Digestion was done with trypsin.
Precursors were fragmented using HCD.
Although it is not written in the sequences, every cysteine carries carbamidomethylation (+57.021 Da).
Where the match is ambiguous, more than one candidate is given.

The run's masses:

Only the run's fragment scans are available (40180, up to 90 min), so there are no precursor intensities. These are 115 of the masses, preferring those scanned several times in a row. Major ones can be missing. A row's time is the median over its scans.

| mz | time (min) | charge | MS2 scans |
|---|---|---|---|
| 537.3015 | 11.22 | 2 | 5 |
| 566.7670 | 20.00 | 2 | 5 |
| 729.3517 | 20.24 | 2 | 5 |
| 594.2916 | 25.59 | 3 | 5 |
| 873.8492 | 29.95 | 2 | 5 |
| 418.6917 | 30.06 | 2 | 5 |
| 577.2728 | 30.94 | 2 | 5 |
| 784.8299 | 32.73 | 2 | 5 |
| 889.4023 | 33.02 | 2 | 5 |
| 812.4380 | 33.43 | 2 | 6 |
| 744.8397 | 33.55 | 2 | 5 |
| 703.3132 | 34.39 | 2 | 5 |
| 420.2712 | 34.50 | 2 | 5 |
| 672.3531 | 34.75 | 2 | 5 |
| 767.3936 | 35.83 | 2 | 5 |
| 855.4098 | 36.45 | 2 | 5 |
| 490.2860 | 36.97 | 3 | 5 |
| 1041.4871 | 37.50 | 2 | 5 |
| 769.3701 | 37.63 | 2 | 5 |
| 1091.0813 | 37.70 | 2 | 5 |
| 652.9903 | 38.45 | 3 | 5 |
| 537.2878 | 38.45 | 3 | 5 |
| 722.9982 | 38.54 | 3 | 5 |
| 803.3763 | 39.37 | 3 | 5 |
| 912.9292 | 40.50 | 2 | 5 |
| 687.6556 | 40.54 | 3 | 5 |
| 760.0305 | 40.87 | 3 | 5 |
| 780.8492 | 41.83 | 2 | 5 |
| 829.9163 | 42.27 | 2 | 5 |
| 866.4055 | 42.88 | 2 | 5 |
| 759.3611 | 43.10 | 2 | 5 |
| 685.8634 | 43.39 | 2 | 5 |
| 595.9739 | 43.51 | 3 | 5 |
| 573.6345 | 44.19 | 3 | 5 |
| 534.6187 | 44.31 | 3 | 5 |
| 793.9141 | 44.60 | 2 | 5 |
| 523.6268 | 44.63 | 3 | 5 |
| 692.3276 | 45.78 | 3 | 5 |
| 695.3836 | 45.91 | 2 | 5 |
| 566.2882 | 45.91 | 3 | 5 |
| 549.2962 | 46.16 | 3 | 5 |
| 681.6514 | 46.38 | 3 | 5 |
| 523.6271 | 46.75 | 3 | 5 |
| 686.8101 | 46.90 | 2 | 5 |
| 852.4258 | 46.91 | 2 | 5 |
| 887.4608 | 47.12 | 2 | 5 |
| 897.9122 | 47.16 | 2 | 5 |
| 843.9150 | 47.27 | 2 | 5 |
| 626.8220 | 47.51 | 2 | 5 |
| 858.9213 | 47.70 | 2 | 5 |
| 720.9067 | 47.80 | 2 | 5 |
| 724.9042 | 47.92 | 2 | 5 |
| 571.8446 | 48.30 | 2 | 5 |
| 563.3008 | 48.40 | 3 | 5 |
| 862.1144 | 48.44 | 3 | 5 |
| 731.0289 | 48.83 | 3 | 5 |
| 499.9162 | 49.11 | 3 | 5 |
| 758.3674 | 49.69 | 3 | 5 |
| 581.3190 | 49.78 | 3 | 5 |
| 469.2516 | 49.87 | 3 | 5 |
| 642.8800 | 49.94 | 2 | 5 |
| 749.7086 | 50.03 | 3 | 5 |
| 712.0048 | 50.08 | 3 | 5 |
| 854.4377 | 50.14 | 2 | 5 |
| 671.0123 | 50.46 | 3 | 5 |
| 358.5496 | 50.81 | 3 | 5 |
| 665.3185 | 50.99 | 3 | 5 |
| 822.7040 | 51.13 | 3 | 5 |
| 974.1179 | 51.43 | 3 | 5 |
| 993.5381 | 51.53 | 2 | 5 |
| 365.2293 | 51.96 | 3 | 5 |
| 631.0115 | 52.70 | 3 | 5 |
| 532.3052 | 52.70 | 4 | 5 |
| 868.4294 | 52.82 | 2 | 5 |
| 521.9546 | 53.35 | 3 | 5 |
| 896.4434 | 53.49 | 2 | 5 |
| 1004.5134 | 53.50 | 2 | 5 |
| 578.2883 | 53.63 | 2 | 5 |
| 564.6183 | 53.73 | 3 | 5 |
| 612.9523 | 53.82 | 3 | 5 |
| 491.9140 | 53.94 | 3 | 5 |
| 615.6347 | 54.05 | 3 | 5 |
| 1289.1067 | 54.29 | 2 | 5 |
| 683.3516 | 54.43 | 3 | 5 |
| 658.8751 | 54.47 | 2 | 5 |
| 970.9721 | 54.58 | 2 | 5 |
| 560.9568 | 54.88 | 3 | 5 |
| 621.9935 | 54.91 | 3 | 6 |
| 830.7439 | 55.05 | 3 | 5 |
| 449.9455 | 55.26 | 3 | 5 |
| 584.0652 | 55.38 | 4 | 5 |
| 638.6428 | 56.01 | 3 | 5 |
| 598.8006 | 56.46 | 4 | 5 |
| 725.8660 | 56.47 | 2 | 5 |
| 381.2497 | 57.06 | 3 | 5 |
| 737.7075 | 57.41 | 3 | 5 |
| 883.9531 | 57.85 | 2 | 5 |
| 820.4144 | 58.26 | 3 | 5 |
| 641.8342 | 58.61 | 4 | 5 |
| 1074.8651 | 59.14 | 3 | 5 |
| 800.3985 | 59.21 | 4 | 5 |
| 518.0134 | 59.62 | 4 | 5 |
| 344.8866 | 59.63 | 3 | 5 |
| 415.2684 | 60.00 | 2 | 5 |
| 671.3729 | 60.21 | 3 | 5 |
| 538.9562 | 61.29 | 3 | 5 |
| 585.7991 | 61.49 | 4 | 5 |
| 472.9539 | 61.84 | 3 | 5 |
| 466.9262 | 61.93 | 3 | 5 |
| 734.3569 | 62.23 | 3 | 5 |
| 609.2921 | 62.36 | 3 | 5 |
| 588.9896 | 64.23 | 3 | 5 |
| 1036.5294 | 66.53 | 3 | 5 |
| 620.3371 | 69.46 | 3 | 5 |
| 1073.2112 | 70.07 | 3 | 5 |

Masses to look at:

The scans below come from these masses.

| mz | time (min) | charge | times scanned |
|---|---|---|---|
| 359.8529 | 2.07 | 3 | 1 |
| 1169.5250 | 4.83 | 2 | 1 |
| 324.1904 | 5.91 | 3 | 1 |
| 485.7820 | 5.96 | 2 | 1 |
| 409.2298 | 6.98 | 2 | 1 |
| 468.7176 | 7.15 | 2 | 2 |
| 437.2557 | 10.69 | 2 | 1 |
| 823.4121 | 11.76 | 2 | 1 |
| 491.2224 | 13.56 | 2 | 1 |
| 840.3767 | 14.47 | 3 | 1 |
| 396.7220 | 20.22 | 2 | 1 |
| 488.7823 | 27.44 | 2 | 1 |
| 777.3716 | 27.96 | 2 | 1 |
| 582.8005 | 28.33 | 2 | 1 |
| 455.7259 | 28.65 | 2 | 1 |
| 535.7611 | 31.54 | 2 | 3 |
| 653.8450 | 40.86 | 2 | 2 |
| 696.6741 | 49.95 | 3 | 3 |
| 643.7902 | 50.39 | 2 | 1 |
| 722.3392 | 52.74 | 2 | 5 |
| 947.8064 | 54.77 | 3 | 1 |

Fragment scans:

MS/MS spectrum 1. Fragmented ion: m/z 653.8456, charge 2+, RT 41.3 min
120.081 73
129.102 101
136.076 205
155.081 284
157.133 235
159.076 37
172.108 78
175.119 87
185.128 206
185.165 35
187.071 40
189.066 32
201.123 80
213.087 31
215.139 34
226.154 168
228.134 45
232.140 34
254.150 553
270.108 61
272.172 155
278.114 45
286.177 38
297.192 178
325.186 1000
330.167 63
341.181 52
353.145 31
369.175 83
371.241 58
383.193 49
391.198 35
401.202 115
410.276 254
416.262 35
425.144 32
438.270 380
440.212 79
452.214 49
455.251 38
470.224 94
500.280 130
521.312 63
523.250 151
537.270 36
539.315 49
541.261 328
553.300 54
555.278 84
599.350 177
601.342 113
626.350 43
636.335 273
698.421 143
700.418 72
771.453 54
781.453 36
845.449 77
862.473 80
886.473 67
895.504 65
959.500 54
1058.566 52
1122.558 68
Annotation: 175.119 [y1], 272.172 [y2], 371.241 [y3], 500.280 [y4], 599.350 [y5], 698.421 [y6], 845.449 [y7], 959.500 [y8], 1122.558 [y9], 185.128 [b2], 781.453 [y7-CH4SO], 895.504 [y8-CH4SO], 1058.566 [y9-CH4SO], 157.133 [a2], 391.198 [int. IYN], 136.076 [Imm-Y]
Putative peptide: AIYNM[+15.9949]VVEVPR (near certain)

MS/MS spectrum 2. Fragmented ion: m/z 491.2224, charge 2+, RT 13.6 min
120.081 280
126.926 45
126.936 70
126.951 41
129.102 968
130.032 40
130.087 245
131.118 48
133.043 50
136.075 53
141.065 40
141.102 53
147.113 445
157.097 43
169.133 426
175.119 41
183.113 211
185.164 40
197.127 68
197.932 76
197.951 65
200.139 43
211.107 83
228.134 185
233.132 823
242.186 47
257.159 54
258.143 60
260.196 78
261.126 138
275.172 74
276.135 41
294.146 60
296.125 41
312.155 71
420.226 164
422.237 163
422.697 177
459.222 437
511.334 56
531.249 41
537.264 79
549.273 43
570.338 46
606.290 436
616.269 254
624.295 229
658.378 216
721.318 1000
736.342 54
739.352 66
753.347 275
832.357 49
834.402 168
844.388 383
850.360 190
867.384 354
Annotation: 147.113 [y1], 260.196 [y2], 420.226 [y3], 549.273 [y4], 606.290 [y5], 721.318 [y6], 834.402 [y7], 261.126 [b2], 129.102 [y1-H2O], 130.087 [y1-NH3], 242.186 [y2-H2O], 197.127 [b2-CH4SO], 312.155 [b3-CH4SO], 233.132 [a2], 459.222 [parent-CH4SO 2+], 133.043 [Imm-C(cam)]
Putative peptide: M[+15.9949]LDGECLK (near certain)

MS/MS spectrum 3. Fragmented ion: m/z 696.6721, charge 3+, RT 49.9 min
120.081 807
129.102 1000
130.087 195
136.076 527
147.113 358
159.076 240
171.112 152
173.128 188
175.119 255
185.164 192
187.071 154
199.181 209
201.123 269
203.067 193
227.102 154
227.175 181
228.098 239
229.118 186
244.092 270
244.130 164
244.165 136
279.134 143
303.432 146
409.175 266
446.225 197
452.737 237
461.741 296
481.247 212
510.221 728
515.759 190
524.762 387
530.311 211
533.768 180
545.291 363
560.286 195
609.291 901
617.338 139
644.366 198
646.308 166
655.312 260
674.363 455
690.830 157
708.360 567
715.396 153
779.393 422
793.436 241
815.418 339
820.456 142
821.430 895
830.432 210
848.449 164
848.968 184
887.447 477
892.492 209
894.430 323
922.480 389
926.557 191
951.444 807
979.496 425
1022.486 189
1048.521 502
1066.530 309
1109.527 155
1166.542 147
Annotation: 147.113 [y1], 409.175 [y3], 510.221 [y4], 609.291 [y5], 708.360 [y6], 779.393 [y7], 894.430 [y8], 951.444 [y9], 1022.486 [y10], 1109.527 [y11], 1166.542 [y12], 530.311 [b4], 617.338 [b5], 674.363 [b6], 821.430 [b7], 922.480 [b8], 461.741 [b8 2+], 979.496 [b9], 1066.530 [b10], 533.768 [b10 2+], 655.312 [b13 2+], 690.830 [b14 2+], 129.102 [y1-H2O], 130.087 [y1-NH3], 244.130 [y2-H2O], 446.225 [y4-CH4SO], 545.291 [y5-CH4SO], 715.396 [y7-CH4SO], 887.447 [y9-CH4SO], 452.737 [b8-H2O 2+], 481.247 [b9-H2O 2+], 1048.521 [b10-H2O], 524.762 [b10-H2O 2+], 560.286 [b11-H2O 2+], 646.308 [b13-H2O 2+], 793.436 [a7], 159.076 [int. TG], 171.112 [int. AV], 173.128 [int. IS-CO], 187.071 [int. DA], 201.123 [int. IS], 244.092 [int. AGD], 120.081 [Imm-F], 136.076 [Imm-Y]
Putative peptide: RPYISGFTGSAGDAVVTM[+15.9949]DK (near certain)

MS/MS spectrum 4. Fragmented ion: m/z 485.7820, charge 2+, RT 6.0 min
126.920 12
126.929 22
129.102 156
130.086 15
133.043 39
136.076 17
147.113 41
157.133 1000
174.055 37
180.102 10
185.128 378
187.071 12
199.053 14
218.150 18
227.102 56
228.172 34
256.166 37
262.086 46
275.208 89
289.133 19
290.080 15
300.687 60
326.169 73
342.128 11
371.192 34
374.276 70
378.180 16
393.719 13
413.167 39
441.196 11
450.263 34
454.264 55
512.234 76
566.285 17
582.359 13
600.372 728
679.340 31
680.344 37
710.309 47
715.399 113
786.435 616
Annotation: 147.113 [y1], 275.208 [y2], 374.276 [y3], 600.372 [y5], 300.687 [y5 2+], 715.399 [y6], 786.435 [y7], 393.719 [y7 2+], 450.263 [y8 2+], 185.128 [b2], 256.166 [b3], 371.192 [b4], 129.102 [y1-H2O], 130.086 [y1-NH3], 582.359 [y5-H2O], 157.133 [a2], 228.172 [a3], 187.071 [int. AD], 227.102 [int. PE], 326.169 [int. PEV], 342.128 [int. DPE], 413.167 [int. ADPE], 441.196 [int. DPEV], 454.264 [int. PEVK]
Putative peptide: AIADPEVKK (near certain)

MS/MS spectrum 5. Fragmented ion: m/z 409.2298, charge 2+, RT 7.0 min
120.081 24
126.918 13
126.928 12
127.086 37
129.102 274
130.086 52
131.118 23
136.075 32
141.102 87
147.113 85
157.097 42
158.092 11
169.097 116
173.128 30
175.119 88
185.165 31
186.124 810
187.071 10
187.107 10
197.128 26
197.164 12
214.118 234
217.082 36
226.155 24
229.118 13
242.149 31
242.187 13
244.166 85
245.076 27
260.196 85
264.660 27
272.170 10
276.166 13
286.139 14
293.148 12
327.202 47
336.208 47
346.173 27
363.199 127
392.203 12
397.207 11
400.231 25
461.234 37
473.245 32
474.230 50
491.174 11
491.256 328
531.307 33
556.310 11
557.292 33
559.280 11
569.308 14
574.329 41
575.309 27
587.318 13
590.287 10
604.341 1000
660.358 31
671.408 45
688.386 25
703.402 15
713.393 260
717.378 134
Annotation: 175.119 [y1], 276.166 [y2], 363.199 [y3], 491.256 [y4], 604.341 [y5], 703.402 [y6], 214.118 [b2], 327.202 [b3], 158.092 [y1-NH3], 346.173 [y3-NH3], 473.245 [y4-H2O], 474.230 [y4-NH3], 587.318 [y5-NH3], 186.124 [a2], 242.149 [int. LQ]
Putative peptide: NVLQSTR (near certain)

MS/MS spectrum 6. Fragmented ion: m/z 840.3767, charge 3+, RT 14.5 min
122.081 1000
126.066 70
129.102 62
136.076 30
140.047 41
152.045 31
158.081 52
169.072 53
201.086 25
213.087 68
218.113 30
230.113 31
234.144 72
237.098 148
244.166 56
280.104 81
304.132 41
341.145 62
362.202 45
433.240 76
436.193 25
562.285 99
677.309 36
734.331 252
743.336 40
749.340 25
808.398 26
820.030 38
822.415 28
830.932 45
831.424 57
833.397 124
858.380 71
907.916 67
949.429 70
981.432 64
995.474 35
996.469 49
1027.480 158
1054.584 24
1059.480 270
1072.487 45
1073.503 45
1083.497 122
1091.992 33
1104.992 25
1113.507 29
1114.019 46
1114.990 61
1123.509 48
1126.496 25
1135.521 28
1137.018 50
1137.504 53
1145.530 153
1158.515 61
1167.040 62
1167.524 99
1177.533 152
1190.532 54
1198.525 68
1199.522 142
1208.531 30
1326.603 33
Annotation: no ion series assigned
Putative peptide: no confident match

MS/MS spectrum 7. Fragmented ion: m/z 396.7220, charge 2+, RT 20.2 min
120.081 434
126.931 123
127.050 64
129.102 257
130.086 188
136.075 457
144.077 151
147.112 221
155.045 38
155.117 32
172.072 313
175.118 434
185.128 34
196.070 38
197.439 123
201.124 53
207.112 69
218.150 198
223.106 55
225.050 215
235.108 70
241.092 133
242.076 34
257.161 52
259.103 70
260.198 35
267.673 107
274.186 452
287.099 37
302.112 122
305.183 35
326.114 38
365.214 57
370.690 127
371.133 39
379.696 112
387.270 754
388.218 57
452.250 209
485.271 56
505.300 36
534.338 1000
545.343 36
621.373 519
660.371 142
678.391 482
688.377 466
Annotation: 175.118 [y1], 274.186 [y2], 387.270 [y3], 534.338 [y4], 267.673 [y4 2+], 621.373 [y5], 678.391 [y6], 172.072 [b2], 259.103 [b3], 257.161 [y2-NH3], 155.045 [b2-NH3], 241.092 [b3-H2O], 242.076 [b3-NH3], 144.077 [a2], 207.112 [int. SF-CO], 235.108 [int. SF], 120.081 [Imm-F]
Putative peptide: NGSFLVR (near certain)

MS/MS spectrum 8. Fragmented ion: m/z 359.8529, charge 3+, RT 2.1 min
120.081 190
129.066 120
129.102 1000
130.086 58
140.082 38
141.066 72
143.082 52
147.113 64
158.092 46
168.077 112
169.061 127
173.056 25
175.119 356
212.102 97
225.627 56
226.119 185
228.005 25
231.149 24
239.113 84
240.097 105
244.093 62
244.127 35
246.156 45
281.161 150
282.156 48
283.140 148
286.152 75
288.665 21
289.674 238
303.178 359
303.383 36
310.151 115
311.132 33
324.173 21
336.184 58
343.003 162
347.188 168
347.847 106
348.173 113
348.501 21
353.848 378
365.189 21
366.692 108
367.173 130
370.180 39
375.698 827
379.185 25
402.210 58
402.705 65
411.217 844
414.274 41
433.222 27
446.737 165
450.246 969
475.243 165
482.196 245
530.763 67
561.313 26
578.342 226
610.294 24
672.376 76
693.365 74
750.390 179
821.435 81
Annotation: 147.113 [y1], 578.342 [y4], 289.674 [y4 2+], 693.365 [y5], 347.188 [y5 2+], 821.435 [y6], 411.217 [y6 2+], 475.243 [y7 2+], 129.102 [y1-H2O], 130.086 [y1-NH3], 414.274 [y3-NH3], 561.313 [y4-NH3], 281.161 [y4-NH3 2+], 402.210 [y6-H2O 2+], 402.705 [y6-NH3 2+], 239.113 [b2-H2O], 240.097 [b2-NH3], 367.173 [b3-H2O], 482.196 [b4-H2O], 353.848 [parent-H2O 3+]
Putative peptide: QQQDM[+15.9949]RKK (near certain)

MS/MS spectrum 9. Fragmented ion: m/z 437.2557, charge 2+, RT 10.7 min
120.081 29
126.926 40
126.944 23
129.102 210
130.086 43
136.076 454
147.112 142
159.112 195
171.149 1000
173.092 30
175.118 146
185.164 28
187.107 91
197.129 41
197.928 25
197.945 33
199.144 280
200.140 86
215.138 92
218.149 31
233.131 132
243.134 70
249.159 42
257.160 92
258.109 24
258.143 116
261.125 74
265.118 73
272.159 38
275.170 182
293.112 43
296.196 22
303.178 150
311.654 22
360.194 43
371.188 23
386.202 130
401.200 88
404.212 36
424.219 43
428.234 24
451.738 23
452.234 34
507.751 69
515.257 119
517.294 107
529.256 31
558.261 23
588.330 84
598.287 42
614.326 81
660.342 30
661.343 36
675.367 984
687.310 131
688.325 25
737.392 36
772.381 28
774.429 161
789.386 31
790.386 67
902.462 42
Annotation: 147.112 [y1], 275.170 [y2], 404.212 [y3], 517.294 [y4], 588.330 [y5], 675.367 [y6], 774.429 [y7], 199.144 [b2], 129.102 [y1-H2O], 130.086 [y1-NH3], 257.160 [y2-H2O], 258.143 [y2-NH3], 386.202 [y3-H2O], 171.149 [a2], 159.112 [int. VS-CO], 187.107 [int. VS], 215.138 [int. LE-CO], 243.134 [int. LE], 258.109 [int. EQ], 272.159 [int. SAL], 371.188 [int. LEQ], 401.200 [int. SALE]
Putative peptide: VVSALEQK (near certain)

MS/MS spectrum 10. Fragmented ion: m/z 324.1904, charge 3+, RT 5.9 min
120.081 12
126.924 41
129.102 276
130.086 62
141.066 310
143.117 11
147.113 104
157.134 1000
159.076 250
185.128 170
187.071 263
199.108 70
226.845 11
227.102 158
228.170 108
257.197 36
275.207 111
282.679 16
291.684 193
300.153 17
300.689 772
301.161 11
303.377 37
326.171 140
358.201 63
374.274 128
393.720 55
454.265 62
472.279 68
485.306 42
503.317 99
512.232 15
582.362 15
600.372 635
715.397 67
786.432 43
The same neutral mass as scan 4, at another charge and at about the same time. Shared peaks include that scan's y1, y2, y3, y5, y5 2+, y6, y7 and y7 2+.
Annotation: 147.113 [y1], 275.207 [y2], 374.274 [y3], 503.317 [y4], 600.372 [y5], 300.689 [y5 2+], 715.397 [y6], 358.201 [y6 2+], 786.432 [y7], 393.720 [y7 2+], 185.128 [b2], 129.102 [y1-H2O], 130.086 [y1-NH3], 257.197 [y2-H2O], 485.306 [y4-H2O], 582.362 [y5-H2O], 291.684 [y5-H2O 2+], 157.134 [a2], 228.170 [a3], 159.076 [int. AD-CO], 187.071 [int. AD], 199.108 [int. PE-CO], 227.102 [int. PE], 300.153 [int. IAD], 326.171 [int. PEV], 454.265 [int. PEVK]
Putative peptide: AIADPEVKK (near certain)

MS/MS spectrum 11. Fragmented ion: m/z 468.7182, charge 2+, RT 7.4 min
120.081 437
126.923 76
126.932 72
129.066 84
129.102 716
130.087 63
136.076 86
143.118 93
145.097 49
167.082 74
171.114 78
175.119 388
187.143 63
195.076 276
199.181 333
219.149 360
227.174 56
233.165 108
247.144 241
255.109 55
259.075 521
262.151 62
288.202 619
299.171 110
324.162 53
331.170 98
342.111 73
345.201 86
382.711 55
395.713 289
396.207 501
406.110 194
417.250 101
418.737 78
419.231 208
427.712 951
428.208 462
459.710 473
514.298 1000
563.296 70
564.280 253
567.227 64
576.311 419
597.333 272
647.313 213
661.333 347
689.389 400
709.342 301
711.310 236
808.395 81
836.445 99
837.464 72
Annotation: 175.119 [y1], 288.202 [y2], 417.250 [y3], 514.298 [y4], 661.333 [y5], 331.170 [y5 2+], 597.333 [y5-CH4SO], 299.171 [y5-CH4SO 2+], 259.075 [b2-NH3], 406.110 [b3-NH3], 459.710 [parent-H2O 2+]
Putative peptide: QM[+15.9949]M[+15.9949]PEIR (near certain)

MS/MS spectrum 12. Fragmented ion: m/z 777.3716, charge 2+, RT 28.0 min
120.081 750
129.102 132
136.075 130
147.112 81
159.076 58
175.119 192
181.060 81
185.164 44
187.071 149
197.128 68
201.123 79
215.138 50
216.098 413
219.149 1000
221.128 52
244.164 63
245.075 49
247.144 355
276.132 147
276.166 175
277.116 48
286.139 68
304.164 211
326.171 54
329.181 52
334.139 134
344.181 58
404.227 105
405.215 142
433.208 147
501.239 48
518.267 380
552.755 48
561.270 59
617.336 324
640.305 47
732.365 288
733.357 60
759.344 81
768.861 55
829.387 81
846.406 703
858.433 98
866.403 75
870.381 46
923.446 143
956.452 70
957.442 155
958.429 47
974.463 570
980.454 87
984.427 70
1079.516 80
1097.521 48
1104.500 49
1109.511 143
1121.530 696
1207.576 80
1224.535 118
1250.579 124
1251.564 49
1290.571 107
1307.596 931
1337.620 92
Annotation: 175.119 [y1], 276.166 [y2], 404.227 [y3], 518.267 [y4], 617.336 [y5], 732.365 [y6], 846.406 [y7], 974.463 [y8], 1121.530 [y9], 561.270 [y9 2+], 1250.579 [y10], 1307.596 [y11], 247.144 [b2], 304.164 [b3], 433.208 [b4], 501.239 [y4-NH3], 956.452 [y8-H2O], 957.442 [y8-NH3], 1104.500 [y9-NH3], 552.755 [y9-NH3 2+], 1290.571 [y11-NH3], 219.149 [a2], 405.215 [a4], 768.861 [parent-NH3 2+], 159.076 [int. GE-CO], 187.071 [int. GE], 276.132 [int. FQ], 277.116 [int. EF], 286.139 [int. VGE], 334.139 [int. GEF], 120.081 [Imm-F]
Putative peptide: FVGEFQNDVNQTR (near certain)

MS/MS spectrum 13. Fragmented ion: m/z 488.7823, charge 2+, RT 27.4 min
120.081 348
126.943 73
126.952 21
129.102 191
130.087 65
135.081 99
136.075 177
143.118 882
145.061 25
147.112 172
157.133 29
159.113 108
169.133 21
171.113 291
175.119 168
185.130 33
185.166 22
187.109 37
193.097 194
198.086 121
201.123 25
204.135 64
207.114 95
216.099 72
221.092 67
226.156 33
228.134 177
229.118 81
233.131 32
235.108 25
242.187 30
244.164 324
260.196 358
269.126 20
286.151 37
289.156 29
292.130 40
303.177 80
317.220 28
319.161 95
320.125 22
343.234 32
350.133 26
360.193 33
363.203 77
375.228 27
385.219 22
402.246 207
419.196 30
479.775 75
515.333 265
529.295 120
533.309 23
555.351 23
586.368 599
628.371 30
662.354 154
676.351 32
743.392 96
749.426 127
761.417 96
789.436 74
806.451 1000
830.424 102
Annotation: 175.119 [y1], 303.177 [y2], 402.246 [y3], 515.333 [y4], 586.368 [y5], 749.426 [y6], 806.451 [y7], 171.113 [b2], 228.134 [b3], 286.151 [y2-NH3], 385.219 [y3-NH3], 143.118 [a2], 479.775 [parent-H2O 2+], 157.133 [int. AI-CO], 185.130 [int. AI], 193.097 [int. GY-CO], 207.114 [int. YA-CO], 221.092 [int. GY], 235.108 [int. YA], 292.130 [int. GYA], 136.075 [Imm-Y]
Putative peptide: GIGYAIVQR (near certain)

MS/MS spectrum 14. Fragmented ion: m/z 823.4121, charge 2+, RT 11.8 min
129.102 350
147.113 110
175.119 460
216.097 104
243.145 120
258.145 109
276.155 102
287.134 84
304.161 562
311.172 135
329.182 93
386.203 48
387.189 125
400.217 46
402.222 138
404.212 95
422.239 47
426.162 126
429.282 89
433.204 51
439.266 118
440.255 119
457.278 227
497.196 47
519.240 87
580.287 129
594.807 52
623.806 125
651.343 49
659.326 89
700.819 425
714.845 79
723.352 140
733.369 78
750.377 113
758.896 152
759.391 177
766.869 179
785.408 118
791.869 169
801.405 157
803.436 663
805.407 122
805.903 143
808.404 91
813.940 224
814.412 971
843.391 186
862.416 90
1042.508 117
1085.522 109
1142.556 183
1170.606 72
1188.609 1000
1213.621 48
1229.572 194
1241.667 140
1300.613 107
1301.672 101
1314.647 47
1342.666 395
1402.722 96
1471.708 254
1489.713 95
Annotation: 175.119 [y1], 304.161 [y2], 433.204 [y3], 803.436 [y6], 580.287 [y10 2+], 623.806 [y11 2+], 659.326 [y12 2+], 723.352 [y13 2+], 766.869 [y14 2+], 329.182 [b3], 400.217 [b4], 843.391 [b9], 1213.621 [b12], 1342.666 [b13], 1471.708 [b14], 287.134 [y2-NH3], 1085.522 [y9-NH3], 1142.556 [y10-NH3], 1229.572 [y11-NH3], 1300.613 [y12-NH3], 714.845 [y13-NH3 2+], 311.172 [b3-H2O], 814.412 [parent-H2O 2+], 216.097 [int. SQ]
Putative peptide: ISQASGPSDTLREER (near certain)

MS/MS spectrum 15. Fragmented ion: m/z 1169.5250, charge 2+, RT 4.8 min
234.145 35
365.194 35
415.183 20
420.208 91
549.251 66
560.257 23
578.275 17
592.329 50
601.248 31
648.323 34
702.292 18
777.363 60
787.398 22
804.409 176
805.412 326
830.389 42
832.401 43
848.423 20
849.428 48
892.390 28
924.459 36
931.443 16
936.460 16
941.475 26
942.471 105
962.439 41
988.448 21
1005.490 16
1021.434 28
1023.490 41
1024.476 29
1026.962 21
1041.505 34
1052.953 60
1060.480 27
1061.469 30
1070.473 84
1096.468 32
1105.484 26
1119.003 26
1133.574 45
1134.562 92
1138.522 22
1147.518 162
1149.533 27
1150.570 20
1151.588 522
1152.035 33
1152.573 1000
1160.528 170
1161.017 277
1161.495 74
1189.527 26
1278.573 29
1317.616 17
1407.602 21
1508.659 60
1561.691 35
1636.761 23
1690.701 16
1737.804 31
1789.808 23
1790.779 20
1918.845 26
Annotation: no ion series assigned
Putative peptide: unknown

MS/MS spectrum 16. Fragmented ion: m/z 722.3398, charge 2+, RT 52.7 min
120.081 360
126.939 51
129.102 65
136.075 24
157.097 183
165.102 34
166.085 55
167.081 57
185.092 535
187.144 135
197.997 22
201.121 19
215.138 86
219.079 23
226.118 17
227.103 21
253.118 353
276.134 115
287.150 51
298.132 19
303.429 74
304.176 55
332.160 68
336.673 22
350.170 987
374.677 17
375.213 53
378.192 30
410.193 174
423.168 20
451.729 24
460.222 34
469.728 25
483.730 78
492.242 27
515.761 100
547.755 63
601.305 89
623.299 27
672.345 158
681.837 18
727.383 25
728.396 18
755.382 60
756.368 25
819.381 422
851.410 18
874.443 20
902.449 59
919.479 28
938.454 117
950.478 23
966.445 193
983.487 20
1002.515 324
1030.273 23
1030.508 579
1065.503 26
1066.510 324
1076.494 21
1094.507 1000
Annotation: 166.085 [y1], 253.118 [y2], 350.170 [y3], 304.176 [b2], 375.213 [b3], 601.305 [b5], 672.345 [b6], 336.673 [b6 2+], 819.381 [b7], 410.193 [b7 2+], 966.445 [b8], 483.730 [b8 2+], 1094.507 [b9], 547.755 [b9 2+], 332.160 [y3-H2O], 460.222 [y4-H2O], 287.150 [b2-NH3], 755.382 [b7-CH4SO], 902.449 [b8-CH4SO], 1030.508 [b9-CH4SO], 1076.494 [b9-H2O], 938.454 [a8], 1066.510 [a9], 157.097 [int. PS-CO], 167.081 [int. PS-H2O], 185.092 [int. PS], 219.079 [int. AM[+15.9949]], 226.118 [int. QP], 227.103 [int. PE], 276.134 [int. FQ], 423.168 [int. M[+15.9949]FQ], 120.081 [Imm-F]
Putative peptide: FRAPEAM[+15.9949]FQPSF (near certain)

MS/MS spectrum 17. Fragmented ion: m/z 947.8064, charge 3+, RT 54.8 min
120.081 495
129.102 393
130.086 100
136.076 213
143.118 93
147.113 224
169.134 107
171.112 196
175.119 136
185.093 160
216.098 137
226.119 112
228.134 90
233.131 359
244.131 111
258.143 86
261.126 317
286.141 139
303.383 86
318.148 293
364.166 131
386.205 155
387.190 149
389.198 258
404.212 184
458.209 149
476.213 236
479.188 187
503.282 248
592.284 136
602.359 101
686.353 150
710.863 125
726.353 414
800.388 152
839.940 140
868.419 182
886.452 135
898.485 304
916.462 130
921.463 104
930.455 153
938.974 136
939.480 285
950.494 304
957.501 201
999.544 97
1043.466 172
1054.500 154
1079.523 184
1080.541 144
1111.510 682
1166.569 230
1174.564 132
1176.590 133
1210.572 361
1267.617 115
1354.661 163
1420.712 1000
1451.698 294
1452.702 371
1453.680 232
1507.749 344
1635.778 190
Annotation: 147.113 [y1], 404.212 [y3], 503.282 [y4], 602.359 [y5], 950.494 [y8], 1079.523 [y9], 1166.569 [y10], 1267.617 [y11], 1354.661 [y12], 1451.698 [y13], 726.353 [y13 2+], 171.112 [b2], 686.353 [b7], 886.452 [b9], 957.501 [b10], 129.102 [y1-H2O], 130.086 [y1-NH3], 258.143 [y2-H2O], 386.205 [y3-H2O], 387.190 [y3-NH3], 939.480 [b10-H2O], 143.118 [a2], 286.141 [int. IGD], 120.081 [Imm-F], 136.076 [Imm-Y], 1452.702 [y13 iso1]
Putative peptide: AVVNSSQSLAIGDFPSTSEGYQVVQEK with an M+1 precursor (near certain)

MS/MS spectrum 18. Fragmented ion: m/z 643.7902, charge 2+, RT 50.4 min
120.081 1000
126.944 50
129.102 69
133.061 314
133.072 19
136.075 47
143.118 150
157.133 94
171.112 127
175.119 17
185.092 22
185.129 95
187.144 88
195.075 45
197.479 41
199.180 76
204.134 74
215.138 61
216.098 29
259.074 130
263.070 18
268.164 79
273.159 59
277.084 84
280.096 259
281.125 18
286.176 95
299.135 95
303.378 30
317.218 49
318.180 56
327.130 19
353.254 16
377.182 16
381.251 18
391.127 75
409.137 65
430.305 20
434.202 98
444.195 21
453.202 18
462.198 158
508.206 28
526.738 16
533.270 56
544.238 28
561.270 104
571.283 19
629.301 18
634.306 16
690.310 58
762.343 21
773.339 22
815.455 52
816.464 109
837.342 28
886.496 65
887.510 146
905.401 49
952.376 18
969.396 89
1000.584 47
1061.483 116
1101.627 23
Annotation: 133.061 [y1], 280.096 [y2], 409.137 [y3], 508.206 [y4], 969.396 [y8], 171.112 [b2], 318.180 [b3], 216.098 [y2-CH4SO], 263.070 [y2-NH3], 391.127 [y3-H2O], 905.401 [y8-CH4SO], 952.376 [y8-NH3], 762.343 [b7-NH3], 143.118 [a2], 185.092 [int. PS], 259.074 [int. EM[+15.9949]-H2O], 277.084 [int. EM[+15.9949]], 281.125 [int. PSN-H2O], 299.135 [int. PSN], 377.182 [int. NYV], 462.198 [int. PSNY], 561.270 [int. PSNYV], 690.310 [int. PSNYVE], 120.081 [Imm-F], 136.075 [Imm-Y]
Putative peptide: GLFPSNYVEM[+15.9949]N (very likely)
Probable co-eluting peptide: ALTLAGNDVLIGK (2+), giving 185.129 [b2], 204.134 [y2], 286.176 [b3], 317.218 [y3], 430.305 [y4], 815.455 [y8], 886.496 [y9]

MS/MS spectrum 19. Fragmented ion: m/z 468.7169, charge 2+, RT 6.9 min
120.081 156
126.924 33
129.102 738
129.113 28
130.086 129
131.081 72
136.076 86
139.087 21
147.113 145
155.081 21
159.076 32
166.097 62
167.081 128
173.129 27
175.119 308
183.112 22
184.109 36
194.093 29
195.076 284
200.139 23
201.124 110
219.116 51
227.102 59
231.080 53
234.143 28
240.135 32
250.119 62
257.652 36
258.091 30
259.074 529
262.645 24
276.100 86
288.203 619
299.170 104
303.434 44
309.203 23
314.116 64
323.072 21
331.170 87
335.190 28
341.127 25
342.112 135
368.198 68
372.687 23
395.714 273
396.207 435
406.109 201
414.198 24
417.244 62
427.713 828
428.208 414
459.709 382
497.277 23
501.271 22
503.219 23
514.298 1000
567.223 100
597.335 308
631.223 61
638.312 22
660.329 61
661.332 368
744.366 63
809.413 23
The same precursor as scan 11 and at about the same time. Recurring here: that scan's y1, y2, y3, y4, y5 and y5 2+.
Annotation: 175.119 [y1], 288.203 [y2], 417.244 [y3], 514.298 [y4], 257.652 [y4 2+], 661.332 [y5], 331.170 [y5 2+], 276.100 [b2], 597.335 [y5-CH4SO], 299.170 [y5-CH4SO 2+], 744.366 [y6-CH4SO], 258.091 [b2-H2O], 259.074 [b2-NH3], 406.109 [b3-NH3], 631.223 [b5-H2O], 459.709 [parent-H2O 2+], 227.102 [int. PE], 129.113 [Imm-R]
Putative peptide: QM[+15.9949]M[+15.9949]PEIR (near certain)

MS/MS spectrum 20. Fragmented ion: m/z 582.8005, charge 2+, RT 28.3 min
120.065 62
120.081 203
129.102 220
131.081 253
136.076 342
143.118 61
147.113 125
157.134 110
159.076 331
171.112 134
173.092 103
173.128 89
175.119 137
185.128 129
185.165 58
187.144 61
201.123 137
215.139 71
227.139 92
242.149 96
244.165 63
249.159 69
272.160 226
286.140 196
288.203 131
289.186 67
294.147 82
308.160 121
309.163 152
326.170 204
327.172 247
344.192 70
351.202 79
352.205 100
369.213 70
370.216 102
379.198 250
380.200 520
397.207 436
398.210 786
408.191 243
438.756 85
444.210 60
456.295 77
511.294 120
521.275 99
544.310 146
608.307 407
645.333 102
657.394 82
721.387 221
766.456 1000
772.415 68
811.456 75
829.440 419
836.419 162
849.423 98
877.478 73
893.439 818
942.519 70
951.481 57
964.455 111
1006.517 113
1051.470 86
Annotation: 147.113 [y1], 294.147 [y2], 408.191 [y3], 521.275 [y4], 608.307 [y5], 721.387 [y6], 836.419 [y7], 893.439 [y8], 1006.517 [y9], 159.076 [b2], 272.160 [b3], 444.210 [b5], 129.102 [y1-H2O], 344.192 [y3-CH4SO], 544.310 [y5-CH4SO], 657.394 [y6-CH4SO], 772.415 [y7-CH4SO], 829.440 [y8-CH4SO], 942.519 [y9-CH4SO], 131.081 [a2], 244.165 [a3], 242.149 [int. AIG], 286.140 [int. IGD]
Putative peptide: SAIGDISINM[+15.9949]K (near certain)

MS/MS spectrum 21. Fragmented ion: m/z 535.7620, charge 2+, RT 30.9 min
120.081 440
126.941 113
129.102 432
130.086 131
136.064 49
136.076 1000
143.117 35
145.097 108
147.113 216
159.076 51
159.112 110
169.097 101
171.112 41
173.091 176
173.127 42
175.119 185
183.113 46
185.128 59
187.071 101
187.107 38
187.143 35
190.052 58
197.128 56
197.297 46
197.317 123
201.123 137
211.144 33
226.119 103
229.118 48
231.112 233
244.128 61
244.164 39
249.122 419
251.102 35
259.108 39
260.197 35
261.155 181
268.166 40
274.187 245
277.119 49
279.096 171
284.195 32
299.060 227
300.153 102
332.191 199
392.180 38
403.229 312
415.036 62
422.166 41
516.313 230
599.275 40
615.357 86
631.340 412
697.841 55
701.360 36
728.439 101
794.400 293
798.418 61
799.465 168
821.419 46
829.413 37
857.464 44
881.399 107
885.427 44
Annotation: 147.113 [y1], 261.155 [y2], 332.191 [y3], 403.229 [y4], 516.313 [y5], 631.340 [y6], 794.400 [y7], 277.119 [b2], 129.102 [y1-H2O], 130.086 [y1-NH3], 244.128 [y2-NH3], 259.108 [b2-H2O], 422.166 [b3-H2O], 249.122 [a2], 185.128 [int. LA], 201.123 [int. DL-CO], 229.118 [int. DL], 251.102 [int. YD-CO], 279.096 [int. YD], 300.153 [int. DLA], 392.180 [int. YDL], 120.081 [Imm-F], 136.076 [Imm-Y]
Putative peptide: EFYDLAANK (near certain)

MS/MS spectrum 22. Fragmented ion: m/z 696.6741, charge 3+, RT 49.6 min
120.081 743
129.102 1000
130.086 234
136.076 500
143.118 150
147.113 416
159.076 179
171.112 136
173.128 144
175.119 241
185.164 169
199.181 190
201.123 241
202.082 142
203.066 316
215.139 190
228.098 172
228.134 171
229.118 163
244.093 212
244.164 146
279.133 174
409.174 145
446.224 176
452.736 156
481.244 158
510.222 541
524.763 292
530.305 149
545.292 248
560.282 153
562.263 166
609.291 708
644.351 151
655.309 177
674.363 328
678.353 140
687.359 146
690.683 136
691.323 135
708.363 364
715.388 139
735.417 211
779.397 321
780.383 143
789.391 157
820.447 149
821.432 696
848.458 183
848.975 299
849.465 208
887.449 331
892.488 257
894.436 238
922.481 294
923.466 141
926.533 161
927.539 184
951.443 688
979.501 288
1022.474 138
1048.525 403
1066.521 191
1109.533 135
Same precursor as scan 3 and at about the same time. Shared peaks include that scan's y4, y5, y6, y7, y8, y9, y10 and y11.
Annotation: 147.113 [y1], 409.174 [y3], 510.222 [y4], 609.291 [y5], 708.363 [y6], 779.397 [y7], 894.436 [y8], 951.443 [y9], 1022.474 [y10], 1109.533 [y11], 530.305 [b4], 674.363 [b6], 821.432 [b7], 922.481 [b8], 979.501 [b9], 1066.521 [b10], 655.309 [b13 2+], 129.102 [y1-H2O], 130.086 [y1-NH3], 446.224 [y4-CH4SO], 545.292 [y5-CH4SO], 691.323 [y6-NH3], 887.449 [y9-CH4SO], 452.736 [b8-H2O 2+], 481.244 [b9-H2O 2+], 1048.525 [b10-H2O], 524.763 [b10-H2O 2+], 560.282 [b11-H2O 2+], 690.683 [parent-H2O 3+], 143.118 [int. AV-CO], 159.076 [int. TG], 171.112 [int. AV], 173.128 [int. IS-CO], 201.123 [int. IS], 244.093 [int. AGD], 120.081 [Imm-F], 136.076 [Imm-Y]
Putative peptide: RPYISGFTGSAGDAVVTM[+15.9949]DK (near certain)

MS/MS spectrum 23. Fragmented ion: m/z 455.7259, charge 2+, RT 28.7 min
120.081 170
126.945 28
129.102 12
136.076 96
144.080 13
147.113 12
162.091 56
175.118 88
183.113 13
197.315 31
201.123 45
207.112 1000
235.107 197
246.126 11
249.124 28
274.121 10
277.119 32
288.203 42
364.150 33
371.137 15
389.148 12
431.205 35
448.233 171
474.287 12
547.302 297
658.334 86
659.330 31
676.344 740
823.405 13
Annotation: 175.118 [y1], 288.203 [y2], 448.233 [y3], 547.302 [y4], 676.344 [y5], 823.405 [y6], 235.107 [b2], 364.150 [b3], 431.205 [y3-NH3], 658.334 [y5-H2O], 207.112 [a2], 246.126 [int. CI-CO], 249.124 [int. FE-CO], 274.121 [int. CI], 277.119 [int. FE], 371.137 [int. EVC-H2O], 389.148 [int. EVC], 120.081 [Imm-F]
Putative peptide: SFEVCIR (very likely)

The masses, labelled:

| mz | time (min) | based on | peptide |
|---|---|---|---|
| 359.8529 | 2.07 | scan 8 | QQQDM[+15.9949]RKK |
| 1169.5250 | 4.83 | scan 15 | unlabelled |
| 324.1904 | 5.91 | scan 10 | AIADPEVKK |
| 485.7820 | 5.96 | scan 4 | AIADPEVKK |
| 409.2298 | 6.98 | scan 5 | NVLQSTR |
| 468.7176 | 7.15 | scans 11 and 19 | QM[+15.9949]M[+15.9949]PEIR |
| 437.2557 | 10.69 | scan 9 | VVSALEQK |
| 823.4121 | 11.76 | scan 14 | ISQASGPSDTLREER |
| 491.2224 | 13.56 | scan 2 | M[+15.9949]LDGECLK |
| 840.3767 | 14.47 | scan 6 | unlabelled |
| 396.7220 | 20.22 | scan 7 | NGSFLVR |
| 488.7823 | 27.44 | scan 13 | GIGYAIVQR |
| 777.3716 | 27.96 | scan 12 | FVGEFQNDVNQTR |
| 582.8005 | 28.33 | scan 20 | SAIGDISINM[+15.9949]K |
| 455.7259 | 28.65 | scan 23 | SFEVCIR |
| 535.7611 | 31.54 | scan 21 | EFYDLAANK |
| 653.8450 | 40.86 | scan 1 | AIYNM[+15.9949]VVEVPR |
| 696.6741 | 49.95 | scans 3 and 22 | RPYISGFTGSAGDAVVTM[+15.9949]DK |
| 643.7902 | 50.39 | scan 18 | GLFPSNYVEM[+15.9949]N |
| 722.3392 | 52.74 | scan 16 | FRAPEAM[+15.9949]FQPSF |
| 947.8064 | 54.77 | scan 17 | AVVNSSQSLAIGDFPSTSEGYQVVQEK with an M+1 precursor |